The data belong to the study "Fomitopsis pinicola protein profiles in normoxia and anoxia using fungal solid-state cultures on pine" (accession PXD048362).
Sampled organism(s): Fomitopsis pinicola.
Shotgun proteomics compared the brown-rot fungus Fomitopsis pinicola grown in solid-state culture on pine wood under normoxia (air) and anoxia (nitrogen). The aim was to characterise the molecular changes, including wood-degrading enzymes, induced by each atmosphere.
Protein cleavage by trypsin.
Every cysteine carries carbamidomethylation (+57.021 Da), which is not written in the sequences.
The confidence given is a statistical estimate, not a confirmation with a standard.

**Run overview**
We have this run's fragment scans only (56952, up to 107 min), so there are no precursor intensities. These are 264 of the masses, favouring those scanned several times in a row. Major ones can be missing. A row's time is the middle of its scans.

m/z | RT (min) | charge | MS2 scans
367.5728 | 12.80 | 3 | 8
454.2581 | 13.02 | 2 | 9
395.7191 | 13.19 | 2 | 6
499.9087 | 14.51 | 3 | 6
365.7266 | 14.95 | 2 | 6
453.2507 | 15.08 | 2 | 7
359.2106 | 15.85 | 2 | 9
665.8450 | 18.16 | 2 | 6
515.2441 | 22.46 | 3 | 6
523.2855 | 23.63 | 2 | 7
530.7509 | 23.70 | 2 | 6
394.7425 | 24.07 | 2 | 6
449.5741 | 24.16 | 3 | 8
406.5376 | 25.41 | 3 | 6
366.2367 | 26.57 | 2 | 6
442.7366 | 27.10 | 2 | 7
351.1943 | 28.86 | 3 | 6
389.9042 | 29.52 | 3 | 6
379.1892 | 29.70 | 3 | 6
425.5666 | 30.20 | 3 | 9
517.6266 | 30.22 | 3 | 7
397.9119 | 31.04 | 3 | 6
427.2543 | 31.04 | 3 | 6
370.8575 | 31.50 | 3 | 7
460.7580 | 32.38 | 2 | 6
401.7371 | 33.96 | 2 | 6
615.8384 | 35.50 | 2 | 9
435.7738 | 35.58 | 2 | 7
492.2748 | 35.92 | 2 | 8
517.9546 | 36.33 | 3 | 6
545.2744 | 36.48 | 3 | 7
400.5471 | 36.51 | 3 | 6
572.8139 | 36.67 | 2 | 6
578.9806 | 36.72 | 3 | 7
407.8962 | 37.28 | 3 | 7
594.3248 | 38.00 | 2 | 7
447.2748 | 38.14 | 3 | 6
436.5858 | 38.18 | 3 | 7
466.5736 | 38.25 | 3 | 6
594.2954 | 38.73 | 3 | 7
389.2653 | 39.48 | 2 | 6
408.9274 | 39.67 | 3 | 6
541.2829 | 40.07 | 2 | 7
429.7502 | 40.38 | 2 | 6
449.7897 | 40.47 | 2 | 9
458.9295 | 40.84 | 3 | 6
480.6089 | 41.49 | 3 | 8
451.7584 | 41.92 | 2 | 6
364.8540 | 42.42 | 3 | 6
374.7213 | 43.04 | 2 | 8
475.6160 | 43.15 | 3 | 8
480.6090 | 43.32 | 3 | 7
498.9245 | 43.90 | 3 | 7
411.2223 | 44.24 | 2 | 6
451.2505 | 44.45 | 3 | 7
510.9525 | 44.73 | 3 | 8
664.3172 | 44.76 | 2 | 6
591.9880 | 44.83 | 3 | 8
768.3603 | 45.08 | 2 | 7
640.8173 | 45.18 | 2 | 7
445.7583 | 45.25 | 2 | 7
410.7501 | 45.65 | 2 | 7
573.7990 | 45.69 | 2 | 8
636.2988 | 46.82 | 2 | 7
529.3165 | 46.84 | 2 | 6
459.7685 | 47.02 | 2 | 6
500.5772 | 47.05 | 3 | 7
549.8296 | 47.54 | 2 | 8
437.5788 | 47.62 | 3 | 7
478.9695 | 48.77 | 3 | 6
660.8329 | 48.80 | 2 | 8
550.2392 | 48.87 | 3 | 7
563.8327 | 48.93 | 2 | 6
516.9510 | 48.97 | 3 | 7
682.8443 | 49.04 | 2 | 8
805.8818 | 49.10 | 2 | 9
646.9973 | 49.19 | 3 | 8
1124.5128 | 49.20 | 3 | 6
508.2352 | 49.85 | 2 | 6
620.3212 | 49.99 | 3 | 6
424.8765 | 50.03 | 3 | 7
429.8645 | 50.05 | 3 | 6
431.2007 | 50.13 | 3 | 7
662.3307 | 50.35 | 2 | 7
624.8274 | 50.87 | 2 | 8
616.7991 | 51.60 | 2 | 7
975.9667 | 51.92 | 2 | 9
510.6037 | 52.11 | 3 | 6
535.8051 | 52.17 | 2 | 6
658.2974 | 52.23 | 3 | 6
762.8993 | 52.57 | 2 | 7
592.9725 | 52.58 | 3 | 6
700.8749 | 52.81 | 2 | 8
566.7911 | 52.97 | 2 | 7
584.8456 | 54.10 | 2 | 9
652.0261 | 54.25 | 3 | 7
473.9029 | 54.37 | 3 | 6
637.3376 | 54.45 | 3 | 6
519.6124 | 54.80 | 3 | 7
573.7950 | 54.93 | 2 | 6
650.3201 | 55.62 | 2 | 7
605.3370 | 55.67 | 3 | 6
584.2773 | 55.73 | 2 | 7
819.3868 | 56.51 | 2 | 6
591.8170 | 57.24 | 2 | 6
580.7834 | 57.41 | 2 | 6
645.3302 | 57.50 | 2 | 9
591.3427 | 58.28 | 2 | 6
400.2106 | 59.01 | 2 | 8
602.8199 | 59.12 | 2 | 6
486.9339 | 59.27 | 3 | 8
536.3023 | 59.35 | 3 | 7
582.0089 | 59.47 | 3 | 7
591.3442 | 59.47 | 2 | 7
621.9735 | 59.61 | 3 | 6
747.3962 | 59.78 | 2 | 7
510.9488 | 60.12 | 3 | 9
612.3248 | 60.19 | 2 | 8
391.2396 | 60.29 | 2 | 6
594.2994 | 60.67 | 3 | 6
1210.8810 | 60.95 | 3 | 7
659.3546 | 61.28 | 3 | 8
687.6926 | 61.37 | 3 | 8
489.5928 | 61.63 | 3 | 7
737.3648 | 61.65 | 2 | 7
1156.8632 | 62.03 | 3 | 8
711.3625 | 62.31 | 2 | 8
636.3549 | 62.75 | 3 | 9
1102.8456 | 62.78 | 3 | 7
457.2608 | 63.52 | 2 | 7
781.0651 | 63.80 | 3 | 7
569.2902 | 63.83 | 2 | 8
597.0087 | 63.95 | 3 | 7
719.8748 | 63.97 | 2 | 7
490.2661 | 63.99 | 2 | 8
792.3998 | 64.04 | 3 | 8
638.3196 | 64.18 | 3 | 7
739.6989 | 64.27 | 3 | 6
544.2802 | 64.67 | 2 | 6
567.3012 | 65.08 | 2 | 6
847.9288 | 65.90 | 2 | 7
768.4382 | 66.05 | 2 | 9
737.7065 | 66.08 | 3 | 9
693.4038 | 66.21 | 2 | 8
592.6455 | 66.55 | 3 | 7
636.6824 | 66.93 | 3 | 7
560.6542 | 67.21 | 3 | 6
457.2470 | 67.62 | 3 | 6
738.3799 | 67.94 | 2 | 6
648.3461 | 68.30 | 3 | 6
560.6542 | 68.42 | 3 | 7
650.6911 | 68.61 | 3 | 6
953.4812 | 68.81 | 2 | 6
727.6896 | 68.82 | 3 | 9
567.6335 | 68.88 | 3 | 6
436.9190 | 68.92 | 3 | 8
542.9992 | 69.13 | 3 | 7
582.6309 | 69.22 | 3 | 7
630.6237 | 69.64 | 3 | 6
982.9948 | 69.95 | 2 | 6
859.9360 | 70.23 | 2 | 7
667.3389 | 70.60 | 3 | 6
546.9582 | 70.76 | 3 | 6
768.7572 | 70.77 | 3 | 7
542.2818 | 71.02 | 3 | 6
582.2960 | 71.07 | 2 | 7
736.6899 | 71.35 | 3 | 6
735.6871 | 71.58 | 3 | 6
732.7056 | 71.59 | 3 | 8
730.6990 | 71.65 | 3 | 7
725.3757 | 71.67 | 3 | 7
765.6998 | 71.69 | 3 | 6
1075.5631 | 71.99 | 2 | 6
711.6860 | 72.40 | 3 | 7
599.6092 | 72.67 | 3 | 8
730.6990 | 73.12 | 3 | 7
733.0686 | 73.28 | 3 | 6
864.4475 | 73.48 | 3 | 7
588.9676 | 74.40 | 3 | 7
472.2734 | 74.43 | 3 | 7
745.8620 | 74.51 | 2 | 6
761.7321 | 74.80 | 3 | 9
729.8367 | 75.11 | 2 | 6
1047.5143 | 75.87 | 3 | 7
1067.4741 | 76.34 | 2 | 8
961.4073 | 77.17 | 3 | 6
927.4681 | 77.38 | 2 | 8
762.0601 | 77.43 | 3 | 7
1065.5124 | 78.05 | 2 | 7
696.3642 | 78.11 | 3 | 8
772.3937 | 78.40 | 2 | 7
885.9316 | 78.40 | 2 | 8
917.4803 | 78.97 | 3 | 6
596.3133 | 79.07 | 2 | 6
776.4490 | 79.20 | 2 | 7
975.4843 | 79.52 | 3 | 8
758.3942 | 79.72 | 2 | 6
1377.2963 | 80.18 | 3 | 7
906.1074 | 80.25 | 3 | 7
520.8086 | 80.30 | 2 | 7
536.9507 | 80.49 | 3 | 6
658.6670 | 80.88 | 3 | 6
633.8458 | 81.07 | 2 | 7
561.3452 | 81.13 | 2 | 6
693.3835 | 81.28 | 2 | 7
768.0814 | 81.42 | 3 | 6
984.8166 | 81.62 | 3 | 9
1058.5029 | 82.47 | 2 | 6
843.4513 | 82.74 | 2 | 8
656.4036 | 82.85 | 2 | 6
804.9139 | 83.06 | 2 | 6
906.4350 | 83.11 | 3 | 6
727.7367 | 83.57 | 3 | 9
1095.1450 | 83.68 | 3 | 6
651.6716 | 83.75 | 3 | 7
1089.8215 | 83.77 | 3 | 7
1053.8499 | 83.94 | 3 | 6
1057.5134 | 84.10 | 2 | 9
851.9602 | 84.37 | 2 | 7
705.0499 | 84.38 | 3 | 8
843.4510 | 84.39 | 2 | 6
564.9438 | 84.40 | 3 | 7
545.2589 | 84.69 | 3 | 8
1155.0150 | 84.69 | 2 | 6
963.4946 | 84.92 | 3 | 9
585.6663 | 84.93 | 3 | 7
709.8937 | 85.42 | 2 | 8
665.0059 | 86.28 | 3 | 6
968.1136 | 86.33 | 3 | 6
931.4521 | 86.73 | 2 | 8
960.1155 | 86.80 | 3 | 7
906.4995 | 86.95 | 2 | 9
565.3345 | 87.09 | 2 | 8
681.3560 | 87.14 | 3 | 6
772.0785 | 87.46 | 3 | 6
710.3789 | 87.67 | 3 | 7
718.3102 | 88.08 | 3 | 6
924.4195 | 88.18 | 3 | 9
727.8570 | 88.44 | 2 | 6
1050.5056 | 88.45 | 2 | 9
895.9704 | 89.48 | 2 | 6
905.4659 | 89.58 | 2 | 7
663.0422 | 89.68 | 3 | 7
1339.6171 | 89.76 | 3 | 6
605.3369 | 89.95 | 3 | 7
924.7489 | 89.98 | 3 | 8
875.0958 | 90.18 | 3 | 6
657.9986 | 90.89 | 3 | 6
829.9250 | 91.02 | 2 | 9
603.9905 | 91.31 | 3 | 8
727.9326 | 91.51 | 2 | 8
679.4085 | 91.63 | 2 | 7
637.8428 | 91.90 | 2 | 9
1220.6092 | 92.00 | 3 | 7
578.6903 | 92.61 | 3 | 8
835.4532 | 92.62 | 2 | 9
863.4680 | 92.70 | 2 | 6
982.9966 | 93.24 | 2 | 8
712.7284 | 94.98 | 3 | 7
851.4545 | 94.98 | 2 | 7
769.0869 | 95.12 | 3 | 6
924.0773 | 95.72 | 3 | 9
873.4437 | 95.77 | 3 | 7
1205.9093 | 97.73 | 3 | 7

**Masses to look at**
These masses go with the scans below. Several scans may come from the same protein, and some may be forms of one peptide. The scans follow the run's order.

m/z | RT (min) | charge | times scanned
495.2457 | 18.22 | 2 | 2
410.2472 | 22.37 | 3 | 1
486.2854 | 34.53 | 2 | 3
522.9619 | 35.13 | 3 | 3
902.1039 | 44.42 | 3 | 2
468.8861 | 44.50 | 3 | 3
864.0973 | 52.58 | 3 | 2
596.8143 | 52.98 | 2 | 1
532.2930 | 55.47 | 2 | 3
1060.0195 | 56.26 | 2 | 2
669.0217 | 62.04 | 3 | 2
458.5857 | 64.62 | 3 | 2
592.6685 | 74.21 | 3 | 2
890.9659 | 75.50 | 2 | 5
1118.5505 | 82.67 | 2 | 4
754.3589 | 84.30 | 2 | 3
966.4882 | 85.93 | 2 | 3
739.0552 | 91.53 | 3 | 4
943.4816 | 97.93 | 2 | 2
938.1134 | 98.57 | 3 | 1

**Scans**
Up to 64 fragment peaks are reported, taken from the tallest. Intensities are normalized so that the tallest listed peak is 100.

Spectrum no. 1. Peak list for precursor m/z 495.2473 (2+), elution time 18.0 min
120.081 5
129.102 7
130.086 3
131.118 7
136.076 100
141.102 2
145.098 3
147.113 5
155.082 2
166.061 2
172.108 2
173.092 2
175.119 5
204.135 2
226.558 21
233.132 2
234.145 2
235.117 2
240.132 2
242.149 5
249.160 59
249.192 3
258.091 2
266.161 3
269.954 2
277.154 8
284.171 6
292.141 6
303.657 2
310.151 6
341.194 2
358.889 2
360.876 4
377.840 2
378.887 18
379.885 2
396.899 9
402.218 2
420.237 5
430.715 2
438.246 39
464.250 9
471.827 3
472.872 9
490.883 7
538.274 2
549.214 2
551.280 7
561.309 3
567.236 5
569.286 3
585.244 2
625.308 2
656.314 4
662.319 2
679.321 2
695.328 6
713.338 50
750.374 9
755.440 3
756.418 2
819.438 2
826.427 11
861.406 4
Identified fragments: y1-18 129.10, y1-17 130.09, immonium Y 136.08, y1 147.11, PG internal 155.08, a2 249.16, y2-18 266.16, b2 277.15, y2 284.17, PGH internal 292.14, y3 341.19, y4-18 420.24, y4 438.25, y5 569.29, y6 656.31, y7-18 695.33, y7 713.34, y8 826.43
Plausible peptides:
1) YLGSMPGHK, almost certain

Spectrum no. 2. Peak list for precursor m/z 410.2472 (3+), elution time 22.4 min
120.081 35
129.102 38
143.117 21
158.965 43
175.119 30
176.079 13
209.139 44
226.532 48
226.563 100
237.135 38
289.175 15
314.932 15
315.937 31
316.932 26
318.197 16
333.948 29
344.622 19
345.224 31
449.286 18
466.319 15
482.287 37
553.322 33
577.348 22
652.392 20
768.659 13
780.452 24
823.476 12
Identified fragments: y1 175.12, a2 209.14, b2 237.14, b5(2+) 289.18, b3-18 318.20, y3 345.22, b4 449.29, y4 482.29, y5 553.32, b5 577.35, y6 652.39, y7 780.45
Plausible peptides:
1) HVVLQVAHGIR, almost certain

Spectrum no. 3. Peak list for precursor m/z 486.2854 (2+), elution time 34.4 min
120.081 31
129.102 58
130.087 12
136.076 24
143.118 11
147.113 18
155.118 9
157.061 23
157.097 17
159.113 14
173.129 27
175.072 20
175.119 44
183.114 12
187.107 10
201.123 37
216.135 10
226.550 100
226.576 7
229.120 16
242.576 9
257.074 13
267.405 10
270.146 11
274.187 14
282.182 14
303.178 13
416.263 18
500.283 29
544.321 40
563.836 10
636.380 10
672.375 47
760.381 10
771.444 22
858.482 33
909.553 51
Identified fragments: a2 173.13, y1 175.12, b2-18 183.11, b2 201.12, b3-18 282.18, y3 303.18, y4 416.26, y5 544.32, y6 672.38, y7 771.44, y8 858.48
Plausible peptides:
1) LSVQQLGAR, almost certain

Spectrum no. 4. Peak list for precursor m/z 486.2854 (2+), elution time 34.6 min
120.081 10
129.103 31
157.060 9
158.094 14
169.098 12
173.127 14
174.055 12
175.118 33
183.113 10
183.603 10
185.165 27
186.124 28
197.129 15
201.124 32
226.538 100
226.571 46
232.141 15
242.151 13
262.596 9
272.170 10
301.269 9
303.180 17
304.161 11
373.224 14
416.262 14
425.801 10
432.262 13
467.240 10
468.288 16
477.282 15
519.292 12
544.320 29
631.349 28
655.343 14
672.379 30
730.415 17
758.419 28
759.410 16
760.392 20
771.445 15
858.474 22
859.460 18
Same precursor as scan 3 and at about the same time. The peaks in common include scan 3's b2, y1, y3, y4, y5, y6, y7 and y8.
Identified fragments: y1-17 158.09, a2 173.13, y1 175.12, b2-18 183.11, b2 201.12, LGA internal 242.15, y3 303.18, y4 416.26, prec-18(2+) 477.28, y5 544.32, y6-17 655.34, y6 672.38, y7 771.45, y8 858.47
Plausible peptides:
1) LSVQQLGAR, almost certain

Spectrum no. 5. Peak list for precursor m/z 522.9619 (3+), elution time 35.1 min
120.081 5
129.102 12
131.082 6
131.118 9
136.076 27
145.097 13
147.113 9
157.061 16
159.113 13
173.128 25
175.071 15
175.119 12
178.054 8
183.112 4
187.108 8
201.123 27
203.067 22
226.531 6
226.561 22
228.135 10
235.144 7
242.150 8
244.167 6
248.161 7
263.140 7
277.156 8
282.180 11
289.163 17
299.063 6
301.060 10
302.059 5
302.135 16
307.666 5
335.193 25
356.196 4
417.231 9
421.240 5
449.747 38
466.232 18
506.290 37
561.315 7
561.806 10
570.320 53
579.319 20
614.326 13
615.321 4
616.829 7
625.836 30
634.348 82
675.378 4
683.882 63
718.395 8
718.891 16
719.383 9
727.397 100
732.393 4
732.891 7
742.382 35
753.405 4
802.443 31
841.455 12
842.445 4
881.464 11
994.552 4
Identified fragments: SV-28 internal 159.11, a2 173.13, y1 175.12, b2-18 183.11, SV internal 187.11, b2 201.12, VQ internal 228.14, QL internal 242.15, b3-18 282.18, y3 289.16, y6(2+) 307.67, VQQ internal 356.20, y8(2+) 421.24, y9(2+) 449.75, y10(2+) 506.29, y11-18(2+) 561.32, y11-17(2+) 561.81, y11(2+) 570.32, y6 614.33, y12-17(2+) 625.84, y12(2+) 634.35, y13(2+) 683.88, y14-18(2+) 718.40, y14-17(2+) 718.89, y14(2+) 727.40, y7-17 753.41, y9-17 881.46, y10-17 994.55
Plausible peptides:
1) LSVQQLGARPVEGGR, almost certain
Another precursor seems to contribute: SDVYIMSTK/2 at m/z 522.26, with y1 147.11, b2 203.07, y2 248.16, b3 302.14, y3 335.19, y4 466.23, y5 579.32, y6 742.38, y7 841.46

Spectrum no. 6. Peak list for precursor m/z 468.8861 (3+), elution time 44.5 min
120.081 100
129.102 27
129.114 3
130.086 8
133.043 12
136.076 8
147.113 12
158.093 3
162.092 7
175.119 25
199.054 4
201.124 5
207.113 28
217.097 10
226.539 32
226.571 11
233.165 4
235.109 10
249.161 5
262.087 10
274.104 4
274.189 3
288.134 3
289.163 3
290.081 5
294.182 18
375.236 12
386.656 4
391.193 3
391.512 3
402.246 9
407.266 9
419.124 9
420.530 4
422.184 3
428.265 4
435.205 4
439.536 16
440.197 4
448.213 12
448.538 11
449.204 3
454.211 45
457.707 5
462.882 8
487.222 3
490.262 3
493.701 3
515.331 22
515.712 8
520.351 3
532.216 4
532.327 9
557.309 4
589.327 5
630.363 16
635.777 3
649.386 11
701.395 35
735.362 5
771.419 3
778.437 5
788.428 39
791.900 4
Identified fragments: nothing assigned
Plausible peptides: unidentified

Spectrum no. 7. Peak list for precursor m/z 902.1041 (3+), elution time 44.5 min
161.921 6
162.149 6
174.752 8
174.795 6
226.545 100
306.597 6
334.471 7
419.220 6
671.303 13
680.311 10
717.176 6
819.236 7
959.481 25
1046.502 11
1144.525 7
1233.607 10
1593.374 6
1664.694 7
Identified fragments: y5 419.22, b12-18(2+) 671.30, b12(2+) 680.31, y11 959.48, y12 1046.50, b10 1144.53
Plausible peptides:
1) TNHYGHTGYINTISVSPDGSLAASGGK, about even

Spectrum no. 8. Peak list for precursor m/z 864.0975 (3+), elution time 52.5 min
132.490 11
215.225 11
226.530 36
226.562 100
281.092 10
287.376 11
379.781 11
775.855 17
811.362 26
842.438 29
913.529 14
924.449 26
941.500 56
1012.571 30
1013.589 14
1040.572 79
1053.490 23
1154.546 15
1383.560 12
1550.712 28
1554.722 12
Identified fragments: y13(2+) 775.86, y6 811.36, b8 842.44, y7 924.45, b9 941.50, b10 1040.57, y8 1053.49, y9 1154.55, y13 1550.71
Plausible peptides:
1) VSERLDAAVVPANNTEITENEYR, highly likely

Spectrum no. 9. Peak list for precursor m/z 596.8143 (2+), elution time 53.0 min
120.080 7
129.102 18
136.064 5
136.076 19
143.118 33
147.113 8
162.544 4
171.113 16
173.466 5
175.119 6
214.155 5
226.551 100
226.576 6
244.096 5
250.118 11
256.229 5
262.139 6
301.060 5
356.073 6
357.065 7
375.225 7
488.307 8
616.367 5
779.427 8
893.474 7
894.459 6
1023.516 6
Identified fragments: y1-18 129.10, immonium Y 136.08, a2 143.12, y1 147.11, b2 171.11, y2 262.14, y3 375.23, y4 488.31, y5 616.37, y6 779.43, y7 893.47
Plausible peptides:
1) GLENYQLLDK, almost certain

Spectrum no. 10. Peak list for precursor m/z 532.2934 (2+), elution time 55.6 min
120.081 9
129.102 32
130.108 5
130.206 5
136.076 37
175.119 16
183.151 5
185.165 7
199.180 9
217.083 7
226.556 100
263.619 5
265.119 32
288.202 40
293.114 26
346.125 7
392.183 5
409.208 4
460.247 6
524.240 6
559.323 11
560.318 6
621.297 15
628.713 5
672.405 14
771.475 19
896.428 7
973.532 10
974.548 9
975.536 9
Identified fragments: immonium Y 136.08, y1 175.12, a2 265.12, y2 288.20, b2 293.11, b3 392.18, y4 460.25, y5 559.32, y6 672.41, y7 771.48
Plausible peptides:
1) YEVLVGDIR, almost certain

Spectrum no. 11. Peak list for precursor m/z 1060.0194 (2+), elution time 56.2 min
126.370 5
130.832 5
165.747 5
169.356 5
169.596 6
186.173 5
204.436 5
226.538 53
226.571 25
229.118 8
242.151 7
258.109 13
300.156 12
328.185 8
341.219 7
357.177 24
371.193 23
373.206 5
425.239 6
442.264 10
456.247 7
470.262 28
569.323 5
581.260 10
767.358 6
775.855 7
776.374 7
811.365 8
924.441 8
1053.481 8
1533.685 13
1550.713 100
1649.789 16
Against scan 8, this peptide measures about 471.25 Da lighter. Shared peaks include scan 8's y6, y7, y8, y13 and y13(2+). Moved by the same mass: that scan's b8 to 371.19 (b4 here), b9 to 470.26 (b5 here), b10 to 569.32 (b6 here).
Identified fragments: b2 229.12, AAV internal 242.15, DAA internal 258.11, b3 300.16, AAVV internal 341.22, DAAV internal 357.18, b4 371.19, a5 442.26, b5 470.26, b6 569.32, y4 581.26, y13-17(2+) 767.36, y13(2+) 775.86, y6 811.37, y7 924.44, y8 1053.48, y13-17 1533.69, y13 1550.71, y14 1649.79
Plausible peptides:
1) LDAAVVPANNTEITENEYR, almost certain

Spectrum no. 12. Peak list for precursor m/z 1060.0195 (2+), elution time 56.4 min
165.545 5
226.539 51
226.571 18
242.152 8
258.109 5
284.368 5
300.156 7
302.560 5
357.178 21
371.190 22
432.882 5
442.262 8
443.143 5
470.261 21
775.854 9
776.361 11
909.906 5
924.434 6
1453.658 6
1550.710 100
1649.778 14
The same precursor as scan 11 and at about the same time. Recurring here: scan 11's b3, b4, b5, y7, y13, y13(2+) and y14.
Identified fragments: AAV internal 242.15, DAA internal 258.11, b3 300.16, DAAV internal 357.18, b4 371.19, b5 470.26, y13(2+) 775.85, y13(2+) iso1 776.36, y7 924.43, y12 1453.66, y13 1550.71, y14 1649.78
Plausible peptides:
1) LDAAVVPANNTEITENEYR, highly likely

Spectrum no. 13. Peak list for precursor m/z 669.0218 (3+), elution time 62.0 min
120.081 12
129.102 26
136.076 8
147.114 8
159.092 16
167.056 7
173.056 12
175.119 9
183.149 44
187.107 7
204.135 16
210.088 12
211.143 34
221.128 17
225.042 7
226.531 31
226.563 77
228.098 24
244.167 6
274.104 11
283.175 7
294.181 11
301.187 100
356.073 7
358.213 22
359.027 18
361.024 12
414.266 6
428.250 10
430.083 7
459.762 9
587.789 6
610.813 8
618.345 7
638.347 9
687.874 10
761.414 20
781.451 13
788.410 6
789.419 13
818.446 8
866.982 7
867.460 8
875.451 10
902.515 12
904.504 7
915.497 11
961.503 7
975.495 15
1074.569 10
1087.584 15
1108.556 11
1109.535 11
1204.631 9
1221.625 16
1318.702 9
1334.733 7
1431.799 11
Identified fragments: immonium F 120.08, y1-18 129.10, y1 147.11, b2 173.06, y2-17 187.11, y2 204.14, b3 274.10, y3-18 283.18, y3 301.19, PLF internal 358.21, y4 414.27, y9(2+) 459.76, y13(2+) 638.35, y14(2+) 687.87, y15(2+) 761.41, y8 781.45, y12 1204.63
Plausible peptides:
1) DGTPLFVASAQHGPNVLPGK, almost certain

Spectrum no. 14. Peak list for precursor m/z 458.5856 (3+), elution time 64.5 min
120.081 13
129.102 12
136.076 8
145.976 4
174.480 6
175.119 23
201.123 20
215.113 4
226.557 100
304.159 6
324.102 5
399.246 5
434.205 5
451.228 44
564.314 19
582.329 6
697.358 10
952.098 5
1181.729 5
Identified fragments: immonium F 120.08, y1 175.12, a2 201.12, y2 304.16, y3-17 434.21, y3 451.23, y4 564.31, b6 697.36
Plausible peptides:
1) DIKPENLLFER, almost certain

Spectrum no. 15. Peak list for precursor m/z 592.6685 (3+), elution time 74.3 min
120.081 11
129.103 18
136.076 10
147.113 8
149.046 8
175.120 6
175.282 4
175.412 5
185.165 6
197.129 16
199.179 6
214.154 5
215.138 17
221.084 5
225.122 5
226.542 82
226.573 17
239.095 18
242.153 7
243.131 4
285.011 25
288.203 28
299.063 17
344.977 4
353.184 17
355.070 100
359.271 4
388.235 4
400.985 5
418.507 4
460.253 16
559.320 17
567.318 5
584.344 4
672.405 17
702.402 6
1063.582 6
Compared with scan 10, this peptide measures about 712.41 Da heavier. Shared peaks include scan 10's y1, y2, y4, y5 and y6.
Identified fragments: immonium Y 136.08, y1 175.12, a2 215.14, b2-18 225.12, y2 288.20, b3-18 353.18, y4 460.25, y5 559.32, b5-18 567.32, y6 672.41, y9 1063.58
Plausible peptides:
1) EIQLTKYEVLVGDIR, almost certain

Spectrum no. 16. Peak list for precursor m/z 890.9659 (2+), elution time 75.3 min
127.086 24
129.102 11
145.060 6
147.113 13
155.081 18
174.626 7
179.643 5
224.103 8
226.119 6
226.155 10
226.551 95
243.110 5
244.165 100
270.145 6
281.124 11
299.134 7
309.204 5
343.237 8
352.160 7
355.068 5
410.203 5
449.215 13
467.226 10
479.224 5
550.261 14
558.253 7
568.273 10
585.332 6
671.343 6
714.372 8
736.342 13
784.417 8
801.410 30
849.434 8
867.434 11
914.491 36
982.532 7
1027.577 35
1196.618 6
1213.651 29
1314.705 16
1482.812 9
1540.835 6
Identified fragments: a2 127.09, y1-18 129.10, SG internal 145.06, y1 147.11, b2 155.08, b3-18 224.10, GPA internal 226.12, y2-18 226.16, GGQ internal 243.11, y2 244.17, PAT internal 270.15, b4-18 281.12, b4 299.13, y3 343.24, PSGPA internal 410.20, b6-18 449.22, b6 467.23, b7-18 550.26, b7 568.27, y6 585.33, y7 714.37, b8-18 736.34, y8 801.41, b9-18 849.43, b9 867.43, y9 914.49, y10 1027.58, y11 1213.65, y12 1314.71
Plausible peptides:
1) GPSGPATWILSEGGQVPK, almost certain

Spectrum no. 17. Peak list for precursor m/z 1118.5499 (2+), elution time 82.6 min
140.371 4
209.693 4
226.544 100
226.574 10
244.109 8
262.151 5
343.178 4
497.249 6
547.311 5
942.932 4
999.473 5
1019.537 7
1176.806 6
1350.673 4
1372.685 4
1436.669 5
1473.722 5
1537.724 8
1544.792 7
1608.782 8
Identified fragments: b2 244.11, y2 262.15, b3 343.18, b5-18 497.25, y5 547.31, y9 1019.54, y13-64 1372.69, y13 1436.67, y14-64 1473.72, y14 1537.72, y15 1608.78
Plausible peptides:
1) GWVTAIATSSENPDM[+15.9949]ILTASR, highly likely

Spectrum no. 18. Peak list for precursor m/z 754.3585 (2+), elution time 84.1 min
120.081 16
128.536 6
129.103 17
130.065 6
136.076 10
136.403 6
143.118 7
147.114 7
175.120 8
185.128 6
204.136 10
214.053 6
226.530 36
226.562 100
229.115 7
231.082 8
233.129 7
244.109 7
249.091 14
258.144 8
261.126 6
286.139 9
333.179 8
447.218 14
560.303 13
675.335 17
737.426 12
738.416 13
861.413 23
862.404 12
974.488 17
Identified fragments: y1-18 129.10, y1 147.11, y2 204.14, a3 258.14, b3 286.14, y3 333.18, y4 447.22, y5 560.30, y6 675.34, y7 861.41, y8 974.49
Plausible peptides:
1) DGITM[+15.9949]LWDLNEGK, almost certain

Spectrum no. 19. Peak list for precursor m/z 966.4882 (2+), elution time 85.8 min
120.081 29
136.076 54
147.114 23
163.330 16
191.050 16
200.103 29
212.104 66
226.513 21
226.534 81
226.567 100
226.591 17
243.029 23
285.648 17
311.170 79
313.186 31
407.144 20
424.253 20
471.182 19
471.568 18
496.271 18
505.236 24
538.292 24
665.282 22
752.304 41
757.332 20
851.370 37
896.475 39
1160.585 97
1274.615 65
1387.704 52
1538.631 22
Identified fragments: immonium F 120.08, y1 147.11, PNV internal 311.17, PNVL internal 424.25, y4 505.24, y5 665.28, y6 752.30, y7 851.37, y10 1160.59, y11 1274.62, y12 1387.70
Plausible peptides:
1) FSPNVLNPVIVSCGWDK, almost certain

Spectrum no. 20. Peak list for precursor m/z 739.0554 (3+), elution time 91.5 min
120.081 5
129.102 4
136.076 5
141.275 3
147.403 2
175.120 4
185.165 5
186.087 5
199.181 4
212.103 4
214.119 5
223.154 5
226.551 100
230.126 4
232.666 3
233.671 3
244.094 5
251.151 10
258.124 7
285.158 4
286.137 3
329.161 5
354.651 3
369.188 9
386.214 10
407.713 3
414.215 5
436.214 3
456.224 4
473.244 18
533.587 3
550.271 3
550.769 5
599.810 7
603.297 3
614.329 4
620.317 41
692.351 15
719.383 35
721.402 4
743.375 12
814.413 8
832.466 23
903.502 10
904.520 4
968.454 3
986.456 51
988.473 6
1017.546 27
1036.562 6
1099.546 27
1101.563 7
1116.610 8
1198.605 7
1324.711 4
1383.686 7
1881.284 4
Identified fragments: immonium F 120.08, immonium Y 136.08, y1 175.12, NA internal 186.09, PN internal 212.10, VN internal 214.12, a2 223.15, AGD internal 244.09, b2 251.15, GDI internal 286.14, y3-17 369.19, y3 386.21, b7(2+) 407.71, b3 414.22, b8(2+) 436.21, y4-17 456.22, y4 473.24, b10(2+) 550.27, b11(2+) 599.81, y5-17 603.30, b5 614.33, y5 620.32, b13(2+) 692.35, y6 719.38, b6 743.38, b7 814.41, y7 832.47, y8 903.50, b9-18 968.45, b9 986.46, y9 1017.55, b10 1099.55, y10 1116.61, b11 1198.61, b13 1383.69
Plausible peptides:
1) HLYSLEAGDIVNALVFSPNR, almost certain

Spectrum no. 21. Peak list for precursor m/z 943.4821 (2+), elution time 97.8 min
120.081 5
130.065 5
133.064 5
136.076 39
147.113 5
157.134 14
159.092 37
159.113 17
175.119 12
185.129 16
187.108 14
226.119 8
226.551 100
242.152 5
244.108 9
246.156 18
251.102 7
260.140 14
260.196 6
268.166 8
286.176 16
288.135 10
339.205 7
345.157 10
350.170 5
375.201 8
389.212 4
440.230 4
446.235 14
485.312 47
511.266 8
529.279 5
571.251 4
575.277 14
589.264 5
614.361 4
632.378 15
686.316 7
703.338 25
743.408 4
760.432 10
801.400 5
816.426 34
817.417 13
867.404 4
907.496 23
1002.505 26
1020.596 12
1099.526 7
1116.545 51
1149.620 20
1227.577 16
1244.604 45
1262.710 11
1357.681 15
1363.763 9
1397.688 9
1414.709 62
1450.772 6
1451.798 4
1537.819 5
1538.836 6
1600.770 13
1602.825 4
Identified fragments: a2 157.13, immonium W 159.09, y1 175.12, b2 185.13, LQ internal 242.15, WG internal 244.11, y2 246.16, TW-28 internal 260.14, b3-18 268.17, b3 286.18, TW internal 288.14, TWG internal 345.16, y3 375.20, y4 446.24, b5-18 511.27, b5 529.28, y5 575.28, y6-17 686.32, y6 703.34, y7 816.43, y8 1002.51, y9-17 1099.53, y9 1116.55, y10-17 1227.58, y10 1244.60, y11 1357.68, y12-17 1397.69, y12 1414.71
Plausible peptides:
1) ALTWGLQNWLQEAEAR, almost certain
Another precursor seems to contribute: SVYSSTLEIFQFPQIK/2 at m/z 944.00, with y1 147.11, b2 187.11, y2 260.20, b3 350.17, y4 485.31, y5 632.38, y6 760.43, y8 1020.60, y10 1262.71, y11 1363.76, y13 1537.82

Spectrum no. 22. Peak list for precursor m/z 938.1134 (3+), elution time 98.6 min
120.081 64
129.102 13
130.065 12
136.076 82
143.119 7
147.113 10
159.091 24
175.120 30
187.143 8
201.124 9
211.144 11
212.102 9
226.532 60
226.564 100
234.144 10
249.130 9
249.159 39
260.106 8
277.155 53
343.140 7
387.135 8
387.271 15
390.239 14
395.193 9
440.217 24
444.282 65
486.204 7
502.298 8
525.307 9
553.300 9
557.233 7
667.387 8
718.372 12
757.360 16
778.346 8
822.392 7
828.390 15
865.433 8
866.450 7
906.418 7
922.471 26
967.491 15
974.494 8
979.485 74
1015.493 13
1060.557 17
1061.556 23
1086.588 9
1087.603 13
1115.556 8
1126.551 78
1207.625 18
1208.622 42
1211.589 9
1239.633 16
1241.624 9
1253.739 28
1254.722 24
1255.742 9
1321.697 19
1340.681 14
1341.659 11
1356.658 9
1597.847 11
Identified fragments: immonium F 120.08, immonium W 159.09, y1 175.12, PEC internal 387.14, y3 387.27, PECV internal 486.20, y4 502.30, b5 557.23, y6 718.37, b7 757.36, b8 828.39, y7 865.43, y8 922.47, y9 979.49, y10 1126.55, y11 1239.63, y12 1340.68
Plausible peptides:
1) APECVSIAWSADGQTLFGGFTDDLVR, almost certain

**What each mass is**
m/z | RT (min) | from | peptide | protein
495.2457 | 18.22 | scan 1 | YLGSMPGHK | Uncharacterized protein (S8FV45)
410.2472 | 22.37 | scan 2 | HVVLQVAHGIR | Protein kinase domain-containing protein (S8EDT8)
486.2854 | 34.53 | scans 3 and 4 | LSVQQLGAR | Chitin-binding type-3 domain-containing protein (S8EQV6)
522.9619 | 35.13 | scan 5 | LSVQQLGARPVEGGR | Chitin-binding type-3 domain-containing protein (S8EQV6)
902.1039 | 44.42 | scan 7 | TNHYGHTGYINTISVSPDGSLAASGGK (uncertain) | Uncharacterized protein (S8FV45), if the peptide is right
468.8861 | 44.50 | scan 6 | unknown | -
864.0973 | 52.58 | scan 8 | VSERLDAAVVPANNTEITENEYR | Chitin-binding type-3 domain-containing protein (S8EQV6)
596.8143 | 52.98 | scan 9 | GLENYQLLDK | Protein kinase domain-containing protein (S8EDT8)
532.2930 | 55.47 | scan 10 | YEVLVGDIR | Chitin-binding type-3 domain-containing protein (S8EQV6)
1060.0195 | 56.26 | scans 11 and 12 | LDAAVVPANNTEITENEYR | Chitin-binding type-3 domain-containing protein (S8EQV6)
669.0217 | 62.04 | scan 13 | DGTPLFVASAQHGPNVLPGK | Chitin-binding type-3 domain-containing protein (S8EQV6)
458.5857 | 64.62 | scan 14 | DIKPENLLFER | Protein kinase domain-containing protein (S8EDT8)
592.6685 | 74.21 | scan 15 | EIQLTKYEVLVGDIR | Chitin-binding type-3 domain-containing protein (S8EQV6)
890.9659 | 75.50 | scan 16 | GPSGPATWILSEGGQVPK | Chitin-binding type-3 domain-containing protein (S8EQV6)
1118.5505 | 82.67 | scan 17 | GWVTAIATSSENPDM[+15.9949]ILTASR | Uncharacterized protein (S8FV45)
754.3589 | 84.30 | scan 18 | DGITM[+15.9949]LWDLNEGK | Uncharacterized protein (S8FV45)
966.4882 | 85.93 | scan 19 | FSPNVLNPVIVSCGWDK | Uncharacterized protein (S8FV45)
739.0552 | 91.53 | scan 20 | HLYSLEAGDIVNALVFSPNR | Uncharacterized protein (S8FV45)
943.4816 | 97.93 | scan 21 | ALTWGLQNWLQEAEAR | Chitin-binding type-3 domain-containing protein (S8EQV6)
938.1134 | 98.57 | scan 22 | APECVSIAWSADGQTLFGGFTDDLVR | Uncharacterized protein (S8FV45)

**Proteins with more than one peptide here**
- Scans 1, 17, 18, 19, 20 and 22: 6 peptides of Uncharacterized protein (FOMPIDRAFT_1045684, S8FV45, Fomitopsis schrenkii). These scans cover residues 6-35, 155-171, 212-244 and 281-306 of its 312 residues. Scan 7 may belong here too.
- Scans 2, 9 and 14: 3 peptides of Protein kinase domain-containing protein (FOMPIDRAFT_1035546, S8EDT8, Fomitopsis schrenkii). These scans cover residues 104-113, 227-237 and 249-259 of its 599 residues.
- Scans 3, 4, 5, 8, 10, 11, 12, 13, 15, 16 and 21: 9 peptides of Chitin-binding type-3 domain-containing protein (FOMPIDRAFT_159093, S8EQV6, Fomitopsis schrenkii). These scans cover residues 165-180, 188-205, 250-264, 275-289 and 292-334 of its 339 residues.